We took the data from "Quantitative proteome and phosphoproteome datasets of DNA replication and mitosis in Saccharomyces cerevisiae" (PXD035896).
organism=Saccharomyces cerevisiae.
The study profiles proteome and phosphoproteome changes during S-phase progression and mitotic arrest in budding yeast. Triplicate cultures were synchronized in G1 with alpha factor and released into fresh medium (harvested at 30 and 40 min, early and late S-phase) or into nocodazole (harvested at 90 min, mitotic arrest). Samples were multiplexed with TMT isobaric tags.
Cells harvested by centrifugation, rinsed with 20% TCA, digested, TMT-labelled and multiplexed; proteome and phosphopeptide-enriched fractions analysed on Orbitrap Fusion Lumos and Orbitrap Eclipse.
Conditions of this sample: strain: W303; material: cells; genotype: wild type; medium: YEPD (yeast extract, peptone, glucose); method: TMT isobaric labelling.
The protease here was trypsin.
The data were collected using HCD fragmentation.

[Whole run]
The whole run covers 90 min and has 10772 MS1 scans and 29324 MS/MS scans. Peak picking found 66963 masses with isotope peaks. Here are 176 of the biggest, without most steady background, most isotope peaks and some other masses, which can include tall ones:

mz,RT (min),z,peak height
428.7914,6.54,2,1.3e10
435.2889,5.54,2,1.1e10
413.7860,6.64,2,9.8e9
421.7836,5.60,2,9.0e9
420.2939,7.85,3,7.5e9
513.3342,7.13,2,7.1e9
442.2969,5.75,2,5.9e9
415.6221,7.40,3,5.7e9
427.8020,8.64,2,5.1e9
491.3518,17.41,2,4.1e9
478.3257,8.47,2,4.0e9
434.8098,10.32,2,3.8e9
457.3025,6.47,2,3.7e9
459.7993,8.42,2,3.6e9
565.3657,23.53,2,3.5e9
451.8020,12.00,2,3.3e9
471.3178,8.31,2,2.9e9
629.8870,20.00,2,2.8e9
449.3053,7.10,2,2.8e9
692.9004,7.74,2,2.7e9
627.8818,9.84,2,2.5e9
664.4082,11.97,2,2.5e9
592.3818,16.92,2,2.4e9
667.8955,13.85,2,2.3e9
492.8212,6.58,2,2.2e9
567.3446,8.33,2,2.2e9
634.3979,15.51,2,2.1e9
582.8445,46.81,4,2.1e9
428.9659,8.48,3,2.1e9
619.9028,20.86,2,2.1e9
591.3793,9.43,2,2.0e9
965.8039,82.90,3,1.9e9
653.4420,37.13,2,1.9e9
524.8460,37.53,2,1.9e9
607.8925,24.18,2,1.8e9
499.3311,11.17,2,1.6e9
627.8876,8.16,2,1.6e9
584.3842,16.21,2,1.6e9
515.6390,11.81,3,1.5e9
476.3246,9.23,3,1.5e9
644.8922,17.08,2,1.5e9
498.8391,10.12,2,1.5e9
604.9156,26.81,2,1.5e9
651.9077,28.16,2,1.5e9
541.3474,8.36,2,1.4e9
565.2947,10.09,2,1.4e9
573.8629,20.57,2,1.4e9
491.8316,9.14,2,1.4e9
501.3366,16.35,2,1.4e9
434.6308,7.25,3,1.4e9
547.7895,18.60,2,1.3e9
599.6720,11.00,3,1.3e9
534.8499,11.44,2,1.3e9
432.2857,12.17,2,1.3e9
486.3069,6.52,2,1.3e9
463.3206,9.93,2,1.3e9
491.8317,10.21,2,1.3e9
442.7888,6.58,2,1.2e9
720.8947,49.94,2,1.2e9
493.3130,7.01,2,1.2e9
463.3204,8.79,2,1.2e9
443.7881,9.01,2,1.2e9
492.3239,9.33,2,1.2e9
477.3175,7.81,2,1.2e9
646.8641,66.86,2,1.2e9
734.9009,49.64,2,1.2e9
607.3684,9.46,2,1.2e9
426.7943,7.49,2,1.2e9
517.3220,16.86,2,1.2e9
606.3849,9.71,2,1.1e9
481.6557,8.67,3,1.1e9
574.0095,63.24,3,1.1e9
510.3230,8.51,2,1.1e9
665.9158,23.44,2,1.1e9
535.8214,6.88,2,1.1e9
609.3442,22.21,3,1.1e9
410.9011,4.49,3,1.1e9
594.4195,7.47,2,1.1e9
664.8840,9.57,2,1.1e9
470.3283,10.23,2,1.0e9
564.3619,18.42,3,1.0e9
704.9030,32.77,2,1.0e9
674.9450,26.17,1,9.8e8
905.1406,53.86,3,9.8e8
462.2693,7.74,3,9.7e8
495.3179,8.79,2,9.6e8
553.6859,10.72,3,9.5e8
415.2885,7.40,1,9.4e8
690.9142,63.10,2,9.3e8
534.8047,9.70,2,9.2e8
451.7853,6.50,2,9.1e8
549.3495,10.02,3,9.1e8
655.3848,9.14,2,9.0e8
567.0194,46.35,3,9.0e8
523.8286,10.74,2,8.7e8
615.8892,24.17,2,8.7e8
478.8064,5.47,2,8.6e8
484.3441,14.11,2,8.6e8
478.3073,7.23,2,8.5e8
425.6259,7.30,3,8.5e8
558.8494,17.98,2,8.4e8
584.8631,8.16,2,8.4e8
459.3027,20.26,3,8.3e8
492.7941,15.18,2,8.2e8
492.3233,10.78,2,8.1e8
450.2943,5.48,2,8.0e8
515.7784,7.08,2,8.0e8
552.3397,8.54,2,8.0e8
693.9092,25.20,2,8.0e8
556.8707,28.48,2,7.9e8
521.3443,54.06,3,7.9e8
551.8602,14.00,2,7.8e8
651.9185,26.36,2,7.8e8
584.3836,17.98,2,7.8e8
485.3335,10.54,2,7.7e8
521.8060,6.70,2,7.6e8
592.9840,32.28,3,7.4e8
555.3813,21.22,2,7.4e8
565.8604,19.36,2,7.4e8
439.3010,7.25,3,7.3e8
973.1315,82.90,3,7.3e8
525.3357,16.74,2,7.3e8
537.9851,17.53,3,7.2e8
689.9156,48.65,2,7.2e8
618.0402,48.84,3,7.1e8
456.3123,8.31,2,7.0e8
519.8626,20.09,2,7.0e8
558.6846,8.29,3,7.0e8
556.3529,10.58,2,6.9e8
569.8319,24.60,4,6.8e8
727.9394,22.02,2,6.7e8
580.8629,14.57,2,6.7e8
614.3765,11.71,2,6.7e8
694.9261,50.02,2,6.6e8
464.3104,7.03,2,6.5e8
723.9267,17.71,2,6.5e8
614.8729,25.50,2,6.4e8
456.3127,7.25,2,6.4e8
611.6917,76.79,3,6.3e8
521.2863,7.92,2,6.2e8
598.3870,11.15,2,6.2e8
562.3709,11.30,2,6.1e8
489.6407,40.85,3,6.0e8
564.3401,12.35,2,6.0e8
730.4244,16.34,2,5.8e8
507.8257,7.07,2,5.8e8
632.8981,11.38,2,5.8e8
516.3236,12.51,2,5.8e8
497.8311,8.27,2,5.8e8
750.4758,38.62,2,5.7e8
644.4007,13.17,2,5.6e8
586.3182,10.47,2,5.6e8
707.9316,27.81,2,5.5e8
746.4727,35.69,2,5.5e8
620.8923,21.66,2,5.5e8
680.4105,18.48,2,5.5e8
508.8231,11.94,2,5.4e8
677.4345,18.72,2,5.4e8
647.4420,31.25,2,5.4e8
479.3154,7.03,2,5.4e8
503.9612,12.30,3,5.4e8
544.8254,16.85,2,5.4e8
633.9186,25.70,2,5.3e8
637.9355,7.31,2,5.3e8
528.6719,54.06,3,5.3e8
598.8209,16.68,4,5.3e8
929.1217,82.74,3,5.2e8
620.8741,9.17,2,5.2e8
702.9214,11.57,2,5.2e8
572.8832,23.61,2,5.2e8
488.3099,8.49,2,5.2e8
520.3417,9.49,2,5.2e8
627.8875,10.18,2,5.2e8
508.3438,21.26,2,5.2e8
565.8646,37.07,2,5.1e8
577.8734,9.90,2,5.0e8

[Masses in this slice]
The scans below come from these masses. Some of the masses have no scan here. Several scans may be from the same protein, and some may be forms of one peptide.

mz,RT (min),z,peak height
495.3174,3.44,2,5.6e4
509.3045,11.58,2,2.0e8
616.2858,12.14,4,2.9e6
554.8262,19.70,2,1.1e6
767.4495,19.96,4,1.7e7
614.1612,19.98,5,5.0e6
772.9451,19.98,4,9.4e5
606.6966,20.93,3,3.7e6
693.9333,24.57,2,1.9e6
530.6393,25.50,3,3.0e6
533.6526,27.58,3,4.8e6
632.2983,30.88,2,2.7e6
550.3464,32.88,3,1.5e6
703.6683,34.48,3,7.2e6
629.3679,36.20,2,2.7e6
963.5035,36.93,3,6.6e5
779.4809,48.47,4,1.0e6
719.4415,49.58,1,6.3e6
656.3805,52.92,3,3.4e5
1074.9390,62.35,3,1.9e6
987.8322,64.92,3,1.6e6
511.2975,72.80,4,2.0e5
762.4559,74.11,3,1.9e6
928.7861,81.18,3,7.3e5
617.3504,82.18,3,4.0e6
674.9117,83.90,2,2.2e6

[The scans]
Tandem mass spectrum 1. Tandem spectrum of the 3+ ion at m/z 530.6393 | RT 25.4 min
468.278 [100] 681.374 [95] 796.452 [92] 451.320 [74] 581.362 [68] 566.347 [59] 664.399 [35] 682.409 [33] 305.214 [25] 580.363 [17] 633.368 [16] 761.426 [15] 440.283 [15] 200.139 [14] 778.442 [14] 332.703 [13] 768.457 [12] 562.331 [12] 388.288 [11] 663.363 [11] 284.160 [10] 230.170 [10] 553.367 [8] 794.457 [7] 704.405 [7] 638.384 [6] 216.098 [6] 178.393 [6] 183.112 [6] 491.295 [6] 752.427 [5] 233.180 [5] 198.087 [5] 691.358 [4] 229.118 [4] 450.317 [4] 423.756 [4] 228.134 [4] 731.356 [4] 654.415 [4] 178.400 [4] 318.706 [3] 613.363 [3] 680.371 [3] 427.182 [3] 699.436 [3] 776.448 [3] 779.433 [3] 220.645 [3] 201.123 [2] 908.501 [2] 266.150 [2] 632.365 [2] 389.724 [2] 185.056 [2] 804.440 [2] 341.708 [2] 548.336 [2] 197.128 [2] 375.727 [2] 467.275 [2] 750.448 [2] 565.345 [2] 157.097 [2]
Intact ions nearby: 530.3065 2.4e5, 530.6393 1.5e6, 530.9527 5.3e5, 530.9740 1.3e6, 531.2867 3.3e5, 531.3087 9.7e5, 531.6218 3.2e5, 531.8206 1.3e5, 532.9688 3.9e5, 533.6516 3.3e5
ID: [TMTpro]-YLTNIDDK[TMTpro] [99%]
Source protein: Hydroxymethylglutaryl-CoA synthase (ERG13, P54839)
Ion assignments:
int TN-H2O: 198.087
int NI-CO: 200.139
int ID-CO: 201.123
int TN: 216.098
int NI: 228.134
int ID: 229.118
whole tag: 305.214
a_1: 440.283
y_1: 451.320
b_1: 468.278
y_2-H2O: 548.336
a_2: 553.367
y_2: 566.347
b_2: 581.362
a_3: 654.415
y_3-H2O: 663.363
b_3-H2O: 664.399
y_3: 681.374
b_3: 682.409
a_4: 768.457
y_4-H2O: 776.448
b_4-H2O: 778.442
b_4-NH3: 779.433
y_4: 794.457
b_4: 796.452
y_5: 908.501

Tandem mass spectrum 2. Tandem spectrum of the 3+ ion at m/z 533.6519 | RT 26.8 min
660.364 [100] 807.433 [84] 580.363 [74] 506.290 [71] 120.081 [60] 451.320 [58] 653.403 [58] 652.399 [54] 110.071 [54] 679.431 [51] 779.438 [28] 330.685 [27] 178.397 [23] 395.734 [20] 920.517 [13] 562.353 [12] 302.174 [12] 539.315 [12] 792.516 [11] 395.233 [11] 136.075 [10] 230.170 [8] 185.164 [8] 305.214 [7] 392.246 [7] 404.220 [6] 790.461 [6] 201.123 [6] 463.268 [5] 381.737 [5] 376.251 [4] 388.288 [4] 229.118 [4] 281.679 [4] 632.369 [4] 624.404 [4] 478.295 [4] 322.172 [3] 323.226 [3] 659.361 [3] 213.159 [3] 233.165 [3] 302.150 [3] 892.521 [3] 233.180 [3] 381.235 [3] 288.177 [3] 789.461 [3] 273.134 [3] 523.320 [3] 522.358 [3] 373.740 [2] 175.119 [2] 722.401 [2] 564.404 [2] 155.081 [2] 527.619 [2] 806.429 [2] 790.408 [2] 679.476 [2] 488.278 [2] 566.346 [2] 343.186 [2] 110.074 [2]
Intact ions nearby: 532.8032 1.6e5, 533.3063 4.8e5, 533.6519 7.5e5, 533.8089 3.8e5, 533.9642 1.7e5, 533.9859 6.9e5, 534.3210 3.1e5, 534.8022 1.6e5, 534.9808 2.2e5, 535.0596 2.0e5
ID: [TMTpro]-SNPGFIVEK[TMTpro] [99%]
Source protein: Large ribosomal subunit protein uL30m (MRPL33, P20084)
Ion assignments:
imm F: 120.081
int PG: 155.081
int IV-CO: 185.164
int VE-CO: 201.123
int IV: 213.159
int VE: 229.118
y_2-H2O++: 281.679
int PGF: 302.150
whole tag: 305.214
b_1: 392.246
y_1: 451.320
a_2: 478.295
b_2-H2O: 488.278
b_2: 506.290
y_2-H2O: 562.353
y_2: 580.363
a_4: 632.369
b_4: 660.364
y_3: 679.431
a_5: 779.438
b_5-NH3: 790.408
y_4: 792.516
b_5: 807.433
a_6: 892.521
b_6: 920.517

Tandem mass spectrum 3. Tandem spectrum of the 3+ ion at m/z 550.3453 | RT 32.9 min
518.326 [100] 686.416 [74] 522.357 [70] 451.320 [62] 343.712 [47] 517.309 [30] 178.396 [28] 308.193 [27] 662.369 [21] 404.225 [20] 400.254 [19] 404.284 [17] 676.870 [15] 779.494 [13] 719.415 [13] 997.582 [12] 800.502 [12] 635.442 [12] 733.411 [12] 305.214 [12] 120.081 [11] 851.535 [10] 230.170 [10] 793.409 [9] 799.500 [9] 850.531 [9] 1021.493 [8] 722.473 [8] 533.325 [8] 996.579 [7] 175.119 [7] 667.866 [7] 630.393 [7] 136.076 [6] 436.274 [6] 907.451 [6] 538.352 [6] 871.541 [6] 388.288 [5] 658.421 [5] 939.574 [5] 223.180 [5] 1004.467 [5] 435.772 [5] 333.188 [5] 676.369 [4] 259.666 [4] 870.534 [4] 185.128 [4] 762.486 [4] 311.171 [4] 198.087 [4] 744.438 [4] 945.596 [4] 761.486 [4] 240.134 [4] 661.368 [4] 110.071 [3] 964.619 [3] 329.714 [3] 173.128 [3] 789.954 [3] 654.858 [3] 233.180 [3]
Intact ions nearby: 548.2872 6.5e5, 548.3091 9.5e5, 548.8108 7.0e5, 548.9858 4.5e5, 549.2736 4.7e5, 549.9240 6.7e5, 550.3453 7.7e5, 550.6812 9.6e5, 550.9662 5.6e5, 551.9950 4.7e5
ID: [TMTpro]-VNPAIAGSLAK[TMTpro] [99%]
Source protein: Large ribosomal subunit protein uL30m (MRPL33, P20084)
Ion assignments:
int AI: 185.128
whole tag: 305.214
b_1: 404.284
y_1: 451.320
b_2: 518.326
y_2: 522.357
y_3: 635.442
a_4: 658.421
b_4: 686.416
y_4: 722.473
y_5-H2O: 761.486
y_5: 779.494
b_5: 799.500
y_6: 850.531
b_6: 870.534
b_8-H2O: 996.579

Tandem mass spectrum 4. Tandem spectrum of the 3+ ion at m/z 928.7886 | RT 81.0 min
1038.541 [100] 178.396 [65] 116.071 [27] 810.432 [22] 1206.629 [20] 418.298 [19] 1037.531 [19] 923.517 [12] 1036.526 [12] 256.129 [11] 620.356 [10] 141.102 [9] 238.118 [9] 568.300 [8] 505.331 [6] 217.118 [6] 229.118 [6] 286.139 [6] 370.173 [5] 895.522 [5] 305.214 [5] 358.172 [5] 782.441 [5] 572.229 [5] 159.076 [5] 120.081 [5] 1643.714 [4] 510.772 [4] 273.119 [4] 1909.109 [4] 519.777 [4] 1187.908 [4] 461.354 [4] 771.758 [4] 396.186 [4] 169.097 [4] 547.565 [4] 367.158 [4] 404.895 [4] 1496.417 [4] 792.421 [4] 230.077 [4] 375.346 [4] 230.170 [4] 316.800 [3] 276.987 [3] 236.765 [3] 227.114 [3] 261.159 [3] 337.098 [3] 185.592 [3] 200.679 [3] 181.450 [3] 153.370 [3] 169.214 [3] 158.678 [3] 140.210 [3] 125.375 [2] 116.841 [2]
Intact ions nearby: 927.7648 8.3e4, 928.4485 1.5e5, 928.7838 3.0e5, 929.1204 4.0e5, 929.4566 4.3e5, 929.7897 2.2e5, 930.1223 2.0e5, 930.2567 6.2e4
ID: no reliable match

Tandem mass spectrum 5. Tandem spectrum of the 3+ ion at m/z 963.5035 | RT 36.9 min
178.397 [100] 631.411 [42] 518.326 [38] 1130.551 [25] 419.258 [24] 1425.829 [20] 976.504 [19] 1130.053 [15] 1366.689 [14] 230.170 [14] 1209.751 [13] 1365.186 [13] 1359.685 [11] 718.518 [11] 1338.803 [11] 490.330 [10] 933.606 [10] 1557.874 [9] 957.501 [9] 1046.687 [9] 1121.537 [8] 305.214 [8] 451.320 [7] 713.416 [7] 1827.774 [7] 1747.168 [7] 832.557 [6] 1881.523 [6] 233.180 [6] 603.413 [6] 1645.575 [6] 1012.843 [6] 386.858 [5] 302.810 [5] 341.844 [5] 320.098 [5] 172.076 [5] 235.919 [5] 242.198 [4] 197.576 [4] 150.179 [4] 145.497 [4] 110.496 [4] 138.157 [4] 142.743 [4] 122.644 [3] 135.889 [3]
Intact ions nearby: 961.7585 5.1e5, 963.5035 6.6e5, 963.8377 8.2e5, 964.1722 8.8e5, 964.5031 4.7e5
ID: unidentified

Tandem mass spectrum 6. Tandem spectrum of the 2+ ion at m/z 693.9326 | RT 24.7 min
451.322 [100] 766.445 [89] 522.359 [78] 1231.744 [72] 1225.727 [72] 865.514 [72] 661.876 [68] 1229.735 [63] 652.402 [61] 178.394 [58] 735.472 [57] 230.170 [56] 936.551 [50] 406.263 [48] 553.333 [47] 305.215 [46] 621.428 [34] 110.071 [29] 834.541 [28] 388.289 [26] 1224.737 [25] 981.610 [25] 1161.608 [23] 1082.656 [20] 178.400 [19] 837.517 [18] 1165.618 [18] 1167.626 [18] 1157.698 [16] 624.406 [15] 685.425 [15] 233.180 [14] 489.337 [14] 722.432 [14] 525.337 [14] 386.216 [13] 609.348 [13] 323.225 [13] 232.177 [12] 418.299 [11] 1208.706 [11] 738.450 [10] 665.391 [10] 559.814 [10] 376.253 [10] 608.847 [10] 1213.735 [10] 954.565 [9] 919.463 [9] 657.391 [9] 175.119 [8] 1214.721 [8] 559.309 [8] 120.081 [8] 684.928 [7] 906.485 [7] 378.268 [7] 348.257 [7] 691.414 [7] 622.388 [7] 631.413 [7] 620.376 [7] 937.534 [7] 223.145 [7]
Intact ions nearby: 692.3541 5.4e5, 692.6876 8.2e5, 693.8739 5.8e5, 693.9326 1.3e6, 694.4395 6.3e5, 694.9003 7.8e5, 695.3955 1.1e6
ID: [TMTpro]-TFVNVAK[TMTpro] [99%]
Source protein: Hydroxymethylglutaryl-CoA synthase (ERG13, P54839)
Ion assignments:
imm F: 120.081
whole tag: 305.215
a_1: 378.268
b_1: 406.263
y_1: 451.322
y_2: 522.359
a_2: 525.337
b_2: 553.333
y_3: 621.428
a_3: 624.406
b_3: 652.402
precursor-H2O++: 684.928
precursor-NH3++: 685.425
y_4: 735.472
a_4: 738.450
b_4: 766.445
y_5: 834.541
a_5: 837.517
b_5: 865.514
b_6: 936.551
y_6: 981.610

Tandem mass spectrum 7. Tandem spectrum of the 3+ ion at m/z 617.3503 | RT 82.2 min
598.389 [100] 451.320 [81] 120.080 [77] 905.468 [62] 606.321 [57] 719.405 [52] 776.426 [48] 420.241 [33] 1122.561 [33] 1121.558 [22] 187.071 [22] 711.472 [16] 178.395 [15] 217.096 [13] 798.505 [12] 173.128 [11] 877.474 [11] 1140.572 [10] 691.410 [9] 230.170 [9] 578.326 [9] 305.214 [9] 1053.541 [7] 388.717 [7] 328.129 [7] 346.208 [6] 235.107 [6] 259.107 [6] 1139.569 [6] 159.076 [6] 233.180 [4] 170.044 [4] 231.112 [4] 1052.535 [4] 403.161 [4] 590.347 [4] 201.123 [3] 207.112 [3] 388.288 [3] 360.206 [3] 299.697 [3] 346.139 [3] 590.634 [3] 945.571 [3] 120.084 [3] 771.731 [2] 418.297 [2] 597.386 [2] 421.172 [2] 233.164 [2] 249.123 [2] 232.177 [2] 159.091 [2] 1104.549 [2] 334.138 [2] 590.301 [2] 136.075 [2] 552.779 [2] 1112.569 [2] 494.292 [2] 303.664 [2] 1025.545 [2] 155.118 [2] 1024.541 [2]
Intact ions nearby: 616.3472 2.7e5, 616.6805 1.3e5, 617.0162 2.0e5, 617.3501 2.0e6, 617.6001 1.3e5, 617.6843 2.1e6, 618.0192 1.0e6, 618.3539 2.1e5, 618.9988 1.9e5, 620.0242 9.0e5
ID: [TMTpro]-DWIGEFSLFK[TMTpro] [99%]
Source protein: Protein CAJ1 (CAJ1, P39101)
Ion assignments:
imm F: 120.080
int GE-CO: 159.076
imm W: 159.091
int SL-CO: 173.128
int GE: 187.071
int SL: 201.123
int FS-CO: 207.112
int FS-H2O: 217.096
int FS: 235.107
y_2++: 299.697
whole tag: 305.214
int GEF: 334.138
b_1: 420.241
int GEFS: 421.172
y_1: 451.320
a_2: 578.326
y_2: 598.389
b_2: 606.321
a_3: 691.410
y_3: 711.472
b_3: 719.405
b_4: 776.426
y_4: 798.505
a_5: 877.474
b_5: 905.468
y_5: 945.571
a_6: 1024.541
a_6 13C: 1025.545
b_6: 1052.535
b_7-H2O: 1121.558
b_7: 1139.569

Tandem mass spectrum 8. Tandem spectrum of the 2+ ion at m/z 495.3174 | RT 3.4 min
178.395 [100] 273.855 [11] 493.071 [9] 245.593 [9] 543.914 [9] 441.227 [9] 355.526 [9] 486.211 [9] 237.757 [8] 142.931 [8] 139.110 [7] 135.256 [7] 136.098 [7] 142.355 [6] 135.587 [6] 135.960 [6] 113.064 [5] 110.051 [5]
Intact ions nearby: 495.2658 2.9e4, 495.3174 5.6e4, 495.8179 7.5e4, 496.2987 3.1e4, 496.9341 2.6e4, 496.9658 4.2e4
ID: not identified

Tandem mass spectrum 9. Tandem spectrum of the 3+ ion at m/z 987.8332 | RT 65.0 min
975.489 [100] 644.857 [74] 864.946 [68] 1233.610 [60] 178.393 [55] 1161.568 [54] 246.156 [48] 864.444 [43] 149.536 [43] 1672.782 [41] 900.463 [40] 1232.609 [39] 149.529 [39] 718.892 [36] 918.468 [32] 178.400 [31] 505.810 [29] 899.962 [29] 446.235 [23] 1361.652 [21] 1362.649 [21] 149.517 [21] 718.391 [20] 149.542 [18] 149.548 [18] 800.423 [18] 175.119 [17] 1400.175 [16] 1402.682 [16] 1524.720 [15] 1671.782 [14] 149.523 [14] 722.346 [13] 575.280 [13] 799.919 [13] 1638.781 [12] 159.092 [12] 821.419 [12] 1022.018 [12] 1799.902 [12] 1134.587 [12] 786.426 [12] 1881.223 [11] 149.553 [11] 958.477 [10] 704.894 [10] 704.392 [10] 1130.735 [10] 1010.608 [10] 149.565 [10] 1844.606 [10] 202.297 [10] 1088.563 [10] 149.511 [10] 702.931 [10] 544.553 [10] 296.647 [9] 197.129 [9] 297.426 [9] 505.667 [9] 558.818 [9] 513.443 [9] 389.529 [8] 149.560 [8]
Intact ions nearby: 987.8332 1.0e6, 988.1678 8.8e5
ID: unassigned

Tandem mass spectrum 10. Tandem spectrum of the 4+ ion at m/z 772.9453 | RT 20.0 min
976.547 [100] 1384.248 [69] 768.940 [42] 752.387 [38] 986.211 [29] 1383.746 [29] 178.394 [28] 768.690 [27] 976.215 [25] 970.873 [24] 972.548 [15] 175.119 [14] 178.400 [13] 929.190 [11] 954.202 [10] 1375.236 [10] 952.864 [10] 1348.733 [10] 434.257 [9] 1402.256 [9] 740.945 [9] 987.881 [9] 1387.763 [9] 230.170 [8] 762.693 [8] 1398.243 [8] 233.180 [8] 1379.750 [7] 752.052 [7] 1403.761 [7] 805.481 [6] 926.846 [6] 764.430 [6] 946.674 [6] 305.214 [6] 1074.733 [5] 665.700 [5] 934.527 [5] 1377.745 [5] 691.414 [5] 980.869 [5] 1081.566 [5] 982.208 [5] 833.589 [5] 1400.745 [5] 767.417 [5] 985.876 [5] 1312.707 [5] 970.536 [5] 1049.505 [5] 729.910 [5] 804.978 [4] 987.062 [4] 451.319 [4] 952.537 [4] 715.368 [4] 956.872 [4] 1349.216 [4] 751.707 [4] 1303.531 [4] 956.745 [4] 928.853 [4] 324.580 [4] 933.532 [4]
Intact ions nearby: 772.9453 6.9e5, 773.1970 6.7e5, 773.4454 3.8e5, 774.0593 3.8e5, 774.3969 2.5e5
ID: none found

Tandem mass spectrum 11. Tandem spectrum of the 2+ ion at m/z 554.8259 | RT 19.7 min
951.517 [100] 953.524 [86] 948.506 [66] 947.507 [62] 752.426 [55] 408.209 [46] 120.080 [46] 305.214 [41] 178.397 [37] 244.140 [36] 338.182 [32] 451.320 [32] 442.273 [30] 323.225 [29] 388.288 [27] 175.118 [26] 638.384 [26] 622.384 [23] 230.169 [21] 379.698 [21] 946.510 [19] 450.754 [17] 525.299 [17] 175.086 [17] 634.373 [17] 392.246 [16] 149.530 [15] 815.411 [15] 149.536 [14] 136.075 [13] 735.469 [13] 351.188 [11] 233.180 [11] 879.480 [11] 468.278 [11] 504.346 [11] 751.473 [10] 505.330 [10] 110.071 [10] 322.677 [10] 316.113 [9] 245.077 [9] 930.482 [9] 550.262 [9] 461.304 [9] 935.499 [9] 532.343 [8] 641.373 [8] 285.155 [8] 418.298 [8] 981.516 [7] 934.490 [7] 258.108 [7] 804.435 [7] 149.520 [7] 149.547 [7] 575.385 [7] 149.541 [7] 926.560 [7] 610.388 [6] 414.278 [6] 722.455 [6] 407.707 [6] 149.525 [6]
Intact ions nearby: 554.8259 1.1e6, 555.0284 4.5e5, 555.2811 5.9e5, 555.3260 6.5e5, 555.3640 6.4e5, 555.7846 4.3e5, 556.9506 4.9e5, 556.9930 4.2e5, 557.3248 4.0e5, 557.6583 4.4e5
ID: not identified

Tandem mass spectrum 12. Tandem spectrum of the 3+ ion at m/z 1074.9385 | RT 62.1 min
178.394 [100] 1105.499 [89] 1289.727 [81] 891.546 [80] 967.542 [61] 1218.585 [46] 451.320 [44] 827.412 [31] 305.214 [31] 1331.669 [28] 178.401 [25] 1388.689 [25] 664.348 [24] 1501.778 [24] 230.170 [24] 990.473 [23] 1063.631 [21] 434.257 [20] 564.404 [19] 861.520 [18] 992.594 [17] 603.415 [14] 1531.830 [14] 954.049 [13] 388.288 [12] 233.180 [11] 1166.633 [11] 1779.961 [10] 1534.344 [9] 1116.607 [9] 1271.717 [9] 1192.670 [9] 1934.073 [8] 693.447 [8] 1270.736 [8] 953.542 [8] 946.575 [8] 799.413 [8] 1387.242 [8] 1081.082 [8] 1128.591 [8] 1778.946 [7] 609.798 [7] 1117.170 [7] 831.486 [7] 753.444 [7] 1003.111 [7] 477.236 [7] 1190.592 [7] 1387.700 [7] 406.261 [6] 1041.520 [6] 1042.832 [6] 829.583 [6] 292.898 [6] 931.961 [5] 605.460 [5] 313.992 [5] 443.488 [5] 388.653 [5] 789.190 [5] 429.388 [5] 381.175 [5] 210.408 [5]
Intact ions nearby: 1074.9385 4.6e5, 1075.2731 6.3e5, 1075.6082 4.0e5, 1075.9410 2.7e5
ID: [TMTpro]-ETEYYDILGIK[TMTpro]PEATPTEIK[TMTpro] [99%]
Source protein: Protein CAJ1 (CAJ1, P39101)
Ion assignments:
whole tag: 305.214
a_1: 406.261
b_1: 434.257
y_1: 451.320
y_2: 564.404
int GIK[TMTpro]: 603.415
b_3: 664.348
y_3: 693.447
a_4: 799.413
b_4: 827.412
y_10++: 861.520
y_5: 891.546
y_12++: 946.575
b_11++: 967.542
b_5: 990.473
y_6: 992.594
y_13++: 1003.111
y_7: 1063.631
b_6: 1105.499
y_15++: 1117.170
b_15++: 1166.633
a_7: 1190.592
y_8: 1192.670
b_7: 1218.585
y_9-H2O: 1271.717
y_9: 1289.727
b_8: 1331.669
b_9: 1388.689
b_10: 1501.778
b_11: 1934.073

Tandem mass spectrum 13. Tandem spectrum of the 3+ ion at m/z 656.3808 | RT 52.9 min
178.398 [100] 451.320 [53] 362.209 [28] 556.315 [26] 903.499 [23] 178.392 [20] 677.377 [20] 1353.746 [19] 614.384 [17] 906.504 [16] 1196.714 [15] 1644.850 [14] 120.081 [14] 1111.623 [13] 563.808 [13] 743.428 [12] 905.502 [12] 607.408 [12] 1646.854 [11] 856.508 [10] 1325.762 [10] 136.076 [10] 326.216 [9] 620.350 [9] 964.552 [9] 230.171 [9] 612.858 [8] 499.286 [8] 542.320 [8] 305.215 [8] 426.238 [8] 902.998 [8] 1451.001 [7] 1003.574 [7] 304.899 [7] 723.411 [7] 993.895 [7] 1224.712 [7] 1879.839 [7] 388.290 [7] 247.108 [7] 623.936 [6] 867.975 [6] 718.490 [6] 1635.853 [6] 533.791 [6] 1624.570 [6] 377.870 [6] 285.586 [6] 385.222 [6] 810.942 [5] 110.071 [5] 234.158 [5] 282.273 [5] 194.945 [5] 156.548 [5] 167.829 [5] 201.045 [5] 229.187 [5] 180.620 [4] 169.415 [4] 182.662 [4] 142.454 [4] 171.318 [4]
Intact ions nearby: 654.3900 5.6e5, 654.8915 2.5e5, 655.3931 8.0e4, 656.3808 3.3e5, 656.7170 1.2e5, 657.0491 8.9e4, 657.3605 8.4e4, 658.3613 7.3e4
ID: [TMTpro]-RFDQLFLEYK[TMTpro] [99%]
Source protein: SAGA complex subunit SPT7 (SPT7, P35177)
Ion assignments:
imm F: 120.081
imm Y: 136.076
whole tag: 305.215
b_3++: 362.209
b_4++: 426.238
y_1: 451.320
b_6++: 556.315
b_7++: 612.858
y_2: 614.384
b_8++: 677.377
b_3: 723.411
y_3: 743.428
y_4: 856.508
b_5: 964.552
y_5: 1003.574
b_6: 1111.623
a_7: 1196.714
b_7: 1224.712
a_8: 1325.762
b_8: 1353.746

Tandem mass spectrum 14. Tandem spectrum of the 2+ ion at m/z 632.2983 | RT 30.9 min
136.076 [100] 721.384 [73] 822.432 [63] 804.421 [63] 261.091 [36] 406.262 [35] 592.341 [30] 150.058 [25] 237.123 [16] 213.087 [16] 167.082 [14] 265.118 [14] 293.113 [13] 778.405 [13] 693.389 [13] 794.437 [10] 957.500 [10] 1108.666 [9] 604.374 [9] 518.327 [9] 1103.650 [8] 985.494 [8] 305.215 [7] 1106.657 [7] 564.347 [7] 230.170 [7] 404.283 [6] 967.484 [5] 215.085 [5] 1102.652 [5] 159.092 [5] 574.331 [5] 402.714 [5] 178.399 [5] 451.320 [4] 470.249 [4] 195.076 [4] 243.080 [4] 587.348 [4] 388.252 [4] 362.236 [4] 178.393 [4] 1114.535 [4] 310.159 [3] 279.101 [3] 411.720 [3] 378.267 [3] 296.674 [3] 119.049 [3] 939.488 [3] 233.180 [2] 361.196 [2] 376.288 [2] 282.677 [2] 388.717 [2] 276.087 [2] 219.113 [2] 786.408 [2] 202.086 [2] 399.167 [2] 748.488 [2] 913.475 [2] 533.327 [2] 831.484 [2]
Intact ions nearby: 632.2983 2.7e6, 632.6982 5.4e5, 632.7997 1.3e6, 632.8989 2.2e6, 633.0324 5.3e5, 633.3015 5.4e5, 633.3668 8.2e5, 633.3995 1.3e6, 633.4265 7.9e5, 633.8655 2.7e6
ID: [TMTpro]-TWETYEM [99%]
Source protein: Small ribosomal subunit protein uS10 (RPS20, P38701)
Ion assignments:
imm Y: 136.076
y_1: 150.058
imm W: 159.092
int TY-CO: 237.123
y_2-H2O: 261.091
int TY: 265.118
y_2: 279.101
int YE: 293.113
whole tag: 305.215
a_1: 378.267
b_1: 406.262
a_2: 564.347
b_2-H2O: 574.331
b_2: 592.341
a_3: 693.389
b_3: 721.384
a_4: 794.437
b_4-H2O: 804.421
b_4: 822.432
a_5: 957.500
b_5-H2O: 967.484
b_5: 985.494
b_6: 1114.535

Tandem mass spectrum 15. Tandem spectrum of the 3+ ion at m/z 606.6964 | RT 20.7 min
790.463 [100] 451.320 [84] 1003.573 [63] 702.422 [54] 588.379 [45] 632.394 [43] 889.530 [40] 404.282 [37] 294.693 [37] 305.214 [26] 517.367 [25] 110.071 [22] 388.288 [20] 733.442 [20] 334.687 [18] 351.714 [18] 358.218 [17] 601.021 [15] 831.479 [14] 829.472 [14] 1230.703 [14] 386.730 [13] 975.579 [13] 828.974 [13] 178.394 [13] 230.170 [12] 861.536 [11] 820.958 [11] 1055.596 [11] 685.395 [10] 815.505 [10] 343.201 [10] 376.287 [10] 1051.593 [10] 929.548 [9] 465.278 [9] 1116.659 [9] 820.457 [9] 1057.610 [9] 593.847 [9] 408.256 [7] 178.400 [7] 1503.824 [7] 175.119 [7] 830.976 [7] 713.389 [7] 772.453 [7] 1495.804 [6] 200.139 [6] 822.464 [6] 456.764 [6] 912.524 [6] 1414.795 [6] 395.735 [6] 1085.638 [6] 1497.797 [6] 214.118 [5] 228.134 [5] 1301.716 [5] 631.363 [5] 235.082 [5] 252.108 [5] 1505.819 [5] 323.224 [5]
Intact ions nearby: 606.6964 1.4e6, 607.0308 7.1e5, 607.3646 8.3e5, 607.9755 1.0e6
ID: unidentified

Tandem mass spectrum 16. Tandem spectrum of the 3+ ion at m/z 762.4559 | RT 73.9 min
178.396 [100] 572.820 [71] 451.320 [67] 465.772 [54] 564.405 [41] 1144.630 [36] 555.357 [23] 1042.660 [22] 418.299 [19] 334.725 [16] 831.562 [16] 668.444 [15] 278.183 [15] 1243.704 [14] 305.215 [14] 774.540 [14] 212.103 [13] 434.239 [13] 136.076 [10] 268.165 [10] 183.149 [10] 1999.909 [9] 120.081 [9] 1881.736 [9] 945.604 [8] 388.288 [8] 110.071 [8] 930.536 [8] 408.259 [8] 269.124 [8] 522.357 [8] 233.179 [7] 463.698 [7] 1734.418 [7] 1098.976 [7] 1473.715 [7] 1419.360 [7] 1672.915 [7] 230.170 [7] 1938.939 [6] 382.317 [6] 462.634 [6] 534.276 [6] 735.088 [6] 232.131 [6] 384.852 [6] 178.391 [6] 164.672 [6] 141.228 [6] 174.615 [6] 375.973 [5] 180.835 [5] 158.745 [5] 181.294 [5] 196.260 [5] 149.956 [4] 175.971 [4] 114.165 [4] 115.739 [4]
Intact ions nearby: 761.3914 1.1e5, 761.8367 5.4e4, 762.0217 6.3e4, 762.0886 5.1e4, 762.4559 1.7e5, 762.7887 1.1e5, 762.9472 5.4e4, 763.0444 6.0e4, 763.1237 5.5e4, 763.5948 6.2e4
ID: [TMTpro]-LHLFDVDVPNGPILK[TMTpro] [99%]
Source protein: Deaminated glutathione amidase (NIT2, P47016)
Ion assignments:
imm H: 110.071
imm F: 120.081
int PN: 212.103
int GPI: 268.165
int PNG: 269.124
b_2++: 278.183
whole tag: 305.215
b_3++: 334.725
b_4++: 408.259
b_1: 418.299
y_1: 451.320
b_5++: 465.772
b_2: 555.357
y_2: 564.405
b_7++: 572.820
b_3: 668.444
y_4: 774.540
y_5: 831.562
b_5: 930.536
y_6: 945.604
y_7: 1042.660
b_7: 1144.630
b_8: 1243.704

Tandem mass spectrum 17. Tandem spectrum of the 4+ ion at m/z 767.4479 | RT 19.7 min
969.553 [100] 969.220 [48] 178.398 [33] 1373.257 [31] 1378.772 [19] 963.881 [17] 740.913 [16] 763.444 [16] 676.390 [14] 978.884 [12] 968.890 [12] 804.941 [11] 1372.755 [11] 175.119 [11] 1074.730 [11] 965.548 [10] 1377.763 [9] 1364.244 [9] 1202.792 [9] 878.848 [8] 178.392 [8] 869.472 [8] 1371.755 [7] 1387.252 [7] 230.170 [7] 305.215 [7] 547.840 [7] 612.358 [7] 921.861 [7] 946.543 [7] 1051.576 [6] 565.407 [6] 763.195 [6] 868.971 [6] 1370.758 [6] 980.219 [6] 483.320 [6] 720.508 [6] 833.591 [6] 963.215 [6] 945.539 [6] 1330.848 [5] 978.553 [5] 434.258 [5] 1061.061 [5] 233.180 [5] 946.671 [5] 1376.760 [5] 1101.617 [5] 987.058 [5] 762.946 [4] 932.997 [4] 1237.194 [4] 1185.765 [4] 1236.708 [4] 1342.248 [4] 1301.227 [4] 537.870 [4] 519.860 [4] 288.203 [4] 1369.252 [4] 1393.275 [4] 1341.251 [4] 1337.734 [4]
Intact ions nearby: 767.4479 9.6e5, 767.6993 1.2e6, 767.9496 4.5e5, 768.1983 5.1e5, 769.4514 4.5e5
ID: [TMTpro]-EK[TMTpro]VEEQEQQQQQIIK[TMTpro]IR [99%]
Source protein: Small ribosomal subunit protein uS10 (RPS20, P38701)
Ion assignments:
y_1: 175.119
y_2: 288.203
whole tag: 305.215
b_1: 434.258
b_3++: 483.320
y_6++: 537.870
b_4++: 547.840
b_5++: 612.358
b_6++: 676.390
y_3: 720.508
b_7++: 740.913
precursor-H2O++++: 762.946
precursor-NH3++++: 763.195
precursor-NH3++++ 13C: 763.444
b_8++: 804.941
y_4: 833.591
b_9++: 868.971
b_9++ 13C: 869.472
b_10++: 932.997
y_5: 946.671
y_13-NH3++: 978.553
y_13++: 987.058
y_14++: 1051.576
b_12++: 1061.061
y_6: 1074.730
y_7-NH3: 1185.765
y_7: 1202.792
y_8: 1330.848

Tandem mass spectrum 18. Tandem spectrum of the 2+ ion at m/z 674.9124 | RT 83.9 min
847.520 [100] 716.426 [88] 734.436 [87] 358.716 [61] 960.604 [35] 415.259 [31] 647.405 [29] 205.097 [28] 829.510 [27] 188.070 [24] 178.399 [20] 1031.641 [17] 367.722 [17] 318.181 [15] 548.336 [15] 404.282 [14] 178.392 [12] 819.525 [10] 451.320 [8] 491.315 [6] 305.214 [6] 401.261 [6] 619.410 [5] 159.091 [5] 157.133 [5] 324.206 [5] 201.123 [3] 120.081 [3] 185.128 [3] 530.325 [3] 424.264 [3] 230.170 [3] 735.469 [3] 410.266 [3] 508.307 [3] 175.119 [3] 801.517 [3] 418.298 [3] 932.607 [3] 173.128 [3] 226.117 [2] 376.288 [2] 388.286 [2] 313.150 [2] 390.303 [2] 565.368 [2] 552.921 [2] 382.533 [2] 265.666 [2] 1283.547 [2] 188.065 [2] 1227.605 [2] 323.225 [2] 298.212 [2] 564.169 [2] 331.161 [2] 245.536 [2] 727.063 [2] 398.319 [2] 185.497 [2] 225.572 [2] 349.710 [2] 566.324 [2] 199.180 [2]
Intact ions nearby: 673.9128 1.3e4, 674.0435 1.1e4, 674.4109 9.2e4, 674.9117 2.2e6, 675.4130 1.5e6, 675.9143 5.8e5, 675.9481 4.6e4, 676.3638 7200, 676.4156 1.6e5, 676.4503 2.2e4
ID: [TMTpro]-VSGVSLLALW [99%]
Source protein: Small ribosomal subunit protein uS12A (RPS23A, P0CX29)
Ion assignments:
int LA-CO: 157.133
imm W: 159.091
int SL-CO: 173.128
int LA: 185.128
int SL: 201.123
y_1: 205.097
int LLA: 298.212
whole tag: 305.214
y_2: 318.181
int SGVS: 331.161
a_1: 376.288
b_1: 404.282
b_2: 491.315
b_3-H2O: 530.325
b_3: 548.336
a_4: 619.410
b_4: 647.405
b_5-H2O: 716.426
b_5: 734.436
a_6: 819.525
b_6-H2O: 829.510
b_6: 847.520
a_7: 932.607
b_7: 960.604
b_8: 1031.641

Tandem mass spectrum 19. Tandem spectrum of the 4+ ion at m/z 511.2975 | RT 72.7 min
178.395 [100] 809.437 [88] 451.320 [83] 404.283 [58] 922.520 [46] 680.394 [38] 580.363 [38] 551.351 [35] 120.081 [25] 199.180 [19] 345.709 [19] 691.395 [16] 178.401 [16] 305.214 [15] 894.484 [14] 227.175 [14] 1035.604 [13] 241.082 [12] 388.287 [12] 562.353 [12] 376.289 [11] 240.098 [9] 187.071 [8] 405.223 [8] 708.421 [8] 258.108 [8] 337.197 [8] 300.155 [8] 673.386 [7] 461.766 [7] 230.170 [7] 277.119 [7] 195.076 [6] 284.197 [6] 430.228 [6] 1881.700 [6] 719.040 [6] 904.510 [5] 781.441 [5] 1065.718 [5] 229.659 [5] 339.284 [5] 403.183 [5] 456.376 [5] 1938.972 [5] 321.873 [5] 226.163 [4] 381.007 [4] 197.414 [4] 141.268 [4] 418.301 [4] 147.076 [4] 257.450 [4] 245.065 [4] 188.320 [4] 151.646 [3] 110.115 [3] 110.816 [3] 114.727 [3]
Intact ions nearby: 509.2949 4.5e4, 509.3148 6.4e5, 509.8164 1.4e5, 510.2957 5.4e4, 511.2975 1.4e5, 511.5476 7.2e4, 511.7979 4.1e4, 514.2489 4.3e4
ID: [TMTpro]-VFEELILGEQEK[TMTpro] [99%]
Source protein: Protein CAJ1 (CAJ1, P39101)
Ion assignments:
imm F: 120.081
int GE: 187.071
int LI-CO: 199.180
y_1++: 226.163
int LI: 227.175
int EQ-H2O: 240.098
int EQ: 258.108
int FE: 277.119
int ILG: 284.197
int LGE: 300.155
whole tag: 305.214
y_3-H2O++: 345.709
a_1: 376.289
b_1: 404.283
y_1: 451.320
b_2: 551.351
y_2-H2O: 562.353
y_2: 580.363
y_9-NH3++: 673.386
b_3: 680.394
y_3-NH3: 691.395
y_3: 708.421
a_4: 781.441
b_4: 809.437
y_5: 894.484
b_5-H2O: 904.510
b_5: 922.520
b_6: 1035.604

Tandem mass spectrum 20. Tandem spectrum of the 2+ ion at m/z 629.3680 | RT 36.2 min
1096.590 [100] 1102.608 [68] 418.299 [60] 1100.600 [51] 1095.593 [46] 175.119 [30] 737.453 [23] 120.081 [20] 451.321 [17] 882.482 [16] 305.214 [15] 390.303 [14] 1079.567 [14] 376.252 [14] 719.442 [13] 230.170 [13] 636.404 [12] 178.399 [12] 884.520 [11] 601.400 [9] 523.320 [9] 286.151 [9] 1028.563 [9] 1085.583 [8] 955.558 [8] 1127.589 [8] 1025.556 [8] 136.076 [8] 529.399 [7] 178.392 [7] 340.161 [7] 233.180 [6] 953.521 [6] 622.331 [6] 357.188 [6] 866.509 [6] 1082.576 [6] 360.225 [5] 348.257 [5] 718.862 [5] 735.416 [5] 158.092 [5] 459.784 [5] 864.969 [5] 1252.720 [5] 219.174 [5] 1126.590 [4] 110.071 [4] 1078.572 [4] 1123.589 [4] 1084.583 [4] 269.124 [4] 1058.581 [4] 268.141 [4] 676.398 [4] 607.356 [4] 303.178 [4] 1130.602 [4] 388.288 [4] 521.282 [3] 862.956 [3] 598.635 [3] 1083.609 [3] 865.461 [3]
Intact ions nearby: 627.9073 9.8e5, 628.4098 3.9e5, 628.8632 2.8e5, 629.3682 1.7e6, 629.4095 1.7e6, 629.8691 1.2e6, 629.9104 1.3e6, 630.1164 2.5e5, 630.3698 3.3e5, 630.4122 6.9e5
ID: [TMTpro]-AFLTFAQR [99%]
Source protein: Essential nuclear protein 1 (ENP1, P38333)
Ion assignments:
imm F: 120.081
y_1-NH3: 158.092
y_1: 175.119
y_2-NH3: 286.151
y_2: 303.178
whole tag: 305.214
a_1: 348.257
y_3-NH3: 357.188
b_1: 376.252
y_4: 521.282
b_2: 523.320
y_5: 622.331
b_3: 636.404
b_4-H2O: 719.442
y_6: 735.416
b_4: 737.453
y_7-NH3: 865.461
b_5-H2O: 866.509
y_7: 882.482
b_5: 884.520
b_6: 955.558
b_7: 1083.609

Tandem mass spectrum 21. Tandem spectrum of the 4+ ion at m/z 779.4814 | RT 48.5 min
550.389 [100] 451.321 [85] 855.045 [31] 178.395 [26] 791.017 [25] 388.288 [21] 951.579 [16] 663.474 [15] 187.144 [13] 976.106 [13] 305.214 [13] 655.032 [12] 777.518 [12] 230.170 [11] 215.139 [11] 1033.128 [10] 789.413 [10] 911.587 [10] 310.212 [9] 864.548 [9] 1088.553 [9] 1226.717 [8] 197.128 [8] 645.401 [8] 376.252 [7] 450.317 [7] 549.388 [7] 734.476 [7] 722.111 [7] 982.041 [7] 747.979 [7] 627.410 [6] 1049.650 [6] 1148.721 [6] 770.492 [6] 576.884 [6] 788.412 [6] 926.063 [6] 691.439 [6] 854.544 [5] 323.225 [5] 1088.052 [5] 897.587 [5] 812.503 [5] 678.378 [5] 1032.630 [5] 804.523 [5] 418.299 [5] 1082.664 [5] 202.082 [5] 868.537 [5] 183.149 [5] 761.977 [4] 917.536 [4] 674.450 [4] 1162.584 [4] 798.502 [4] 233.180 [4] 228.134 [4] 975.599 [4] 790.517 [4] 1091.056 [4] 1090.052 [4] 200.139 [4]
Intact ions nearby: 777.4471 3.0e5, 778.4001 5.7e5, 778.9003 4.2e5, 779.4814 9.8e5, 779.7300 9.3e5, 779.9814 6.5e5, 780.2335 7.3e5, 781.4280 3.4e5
ID: ITLTSTK[TMTpro]VK[TMTpro]QLENVSSNIVK[TMTpro] [99%]
Source protein: Small ribosomal subunit protein uS10 (RPS20, P38701)
Ion assignments:
a_2: 187.144
b_2-H2O: 197.128
int NI-CO: 200.139
int SN: 202.082
b_2: 215.139
int NI: 228.134
whole tag: 305.214
b_3-H2O: 310.212
y_1: 451.321
y_2: 550.389
y_3: 663.474
int K[TMTpro]QL: 674.450
b_14+++: 722.111
y_4: 777.518
b_9++: 791.017
b_10++: 855.045
y_5: 864.548
b_11++: 911.587
y_6: 951.579
b_12++: 976.106
b_7-NH3: 1032.630
b_13++: 1033.128
b_7: 1049.650
b_14++: 1082.664
b_8: 1148.721
b_17++: 1226.717

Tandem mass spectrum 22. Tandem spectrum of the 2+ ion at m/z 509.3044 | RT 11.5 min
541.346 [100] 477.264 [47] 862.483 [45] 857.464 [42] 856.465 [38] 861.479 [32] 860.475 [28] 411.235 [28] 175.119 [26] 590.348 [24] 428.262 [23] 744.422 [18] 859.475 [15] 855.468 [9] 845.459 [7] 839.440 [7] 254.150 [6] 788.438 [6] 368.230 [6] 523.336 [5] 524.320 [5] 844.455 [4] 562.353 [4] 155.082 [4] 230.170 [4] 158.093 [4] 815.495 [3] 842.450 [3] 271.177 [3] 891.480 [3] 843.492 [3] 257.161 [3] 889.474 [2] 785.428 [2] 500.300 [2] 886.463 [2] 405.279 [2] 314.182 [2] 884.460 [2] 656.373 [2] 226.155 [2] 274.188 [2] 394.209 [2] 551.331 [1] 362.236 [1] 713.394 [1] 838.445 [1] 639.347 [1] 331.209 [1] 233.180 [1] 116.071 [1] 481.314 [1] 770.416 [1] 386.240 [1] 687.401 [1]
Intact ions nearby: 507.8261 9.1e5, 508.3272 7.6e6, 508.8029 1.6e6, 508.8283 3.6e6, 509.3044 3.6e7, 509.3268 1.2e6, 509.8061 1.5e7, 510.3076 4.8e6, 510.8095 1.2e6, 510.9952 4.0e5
ID: [TMTpro]-GDIPGVR [99%]
Source protein: Small ribosomal subunit protein uS12A (RPS23A, P0CX29)
Ion assignments:
int PG: 155.082
y_1-NH3: 158.093
y_1: 175.119
int PGV: 254.150
y_2-NH3: 257.161
y_5++: 271.177
y_2: 274.188
y_3-NH3: 314.182
y_3: 331.209
b_1: 362.236
y_4-NH3: 411.235
y_4: 428.262
b_2: 477.264
precursor-H2O++: 500.300
y_5-NH3: 524.320
y_5: 541.346
a_3: 562.353
b_3: 590.348
y_6-NH3: 639.347
y_6: 656.373
b_4: 687.401
b_5: 744.422
a_6: 815.495
b_6: 843.492

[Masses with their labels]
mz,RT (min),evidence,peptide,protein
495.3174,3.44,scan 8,unknown,-
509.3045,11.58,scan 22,[TMTpro]-GDIPGVR,RPS23A
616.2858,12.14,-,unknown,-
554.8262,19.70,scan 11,unknown,-
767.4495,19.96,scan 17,[TMTpro]-EK[TMTpro]VEEQEQQQQQIIK[TMTpro]IR,RPS20
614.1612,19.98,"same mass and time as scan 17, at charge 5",[TMTpro]-EK[TMTpro]VEEQEQQQQQIIK[TMTpro]IR,RPS20
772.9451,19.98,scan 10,unknown,-
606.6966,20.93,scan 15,unknown,-
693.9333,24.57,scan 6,[TMTpro]-TFVNVAK[TMTpro],ERG13
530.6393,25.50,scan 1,[TMTpro]-YLTNIDDK[TMTpro],ERG13
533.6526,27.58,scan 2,[TMTpro]-SNPGFIVEK[TMTpro],MRPL33
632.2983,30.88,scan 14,[TMTpro]-TWETYEM,RPS20
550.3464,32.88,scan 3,[TMTpro]-VNPAIAGSLAK[TMTpro],MRPL33
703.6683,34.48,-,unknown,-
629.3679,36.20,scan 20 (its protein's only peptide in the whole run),[TMTpro]-AFLTFAQR,ENP1 (rests on one peptide)
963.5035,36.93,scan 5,unknown,-
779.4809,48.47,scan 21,ITLTSTK[TMTpro]VK[TMTpro]QLENVSSNIVK[TMTpro],RPS20
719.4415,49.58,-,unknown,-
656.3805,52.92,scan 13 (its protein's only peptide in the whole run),[TMTpro]-RFDQLFLEYK[TMTpro],SPT7 (rests on one peptide)
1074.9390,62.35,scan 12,[TMTpro]-ETEYYDILGIK[TMTpro]PEATPTEIK[TMTpro],CAJ1
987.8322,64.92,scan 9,unknown,-
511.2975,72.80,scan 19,[TMTpro]-VFEELILGEQEK[TMTpro],CAJ1
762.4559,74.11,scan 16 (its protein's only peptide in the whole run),[TMTpro]-LHLFDVDVPNGPILK[TMTpro],NIT2 (rests on one peptide)
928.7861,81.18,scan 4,unknown,-
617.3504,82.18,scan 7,[TMTpro]-DWIGEFSLFK[TMTpro],CAJ1
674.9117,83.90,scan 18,[TMTpro]-VSGVSLLALW,RPS23A

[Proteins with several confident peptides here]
- Scans 1 and 6: 2 peptides of Hydroxymethylglutaryl-CoA synthase (ERG13, P54839). These scans cover residues 346-352 and 475-482 of its 491 residues.
- Scans 2 and 3: 2 peptides of Large ribosomal subunit protein uL30m (MRPL33, P20084). These scans cover residues 39-49 and 74-82 of its 86 residues.
- Scans 7, 12 and 19: 3 peptides of Protein CAJ1 (CAJ1, P39101). These scans cover residues 4-23, 99-108 and 371-382 of its 391 residues.
- Scans 14, 17 and 21: 3 peptides of Small ribosomal subunit protein uS10 (RPS20, P38701). These scans cover residues 7-43 and 78-84 of its 121 residues.
- Scans 18 and 22: 2 peptides of Small ribosomal subunit protein uS12A (RPS23A, P0CX29). These scans cover residues 115-121 and 127-136 of its 145 residues.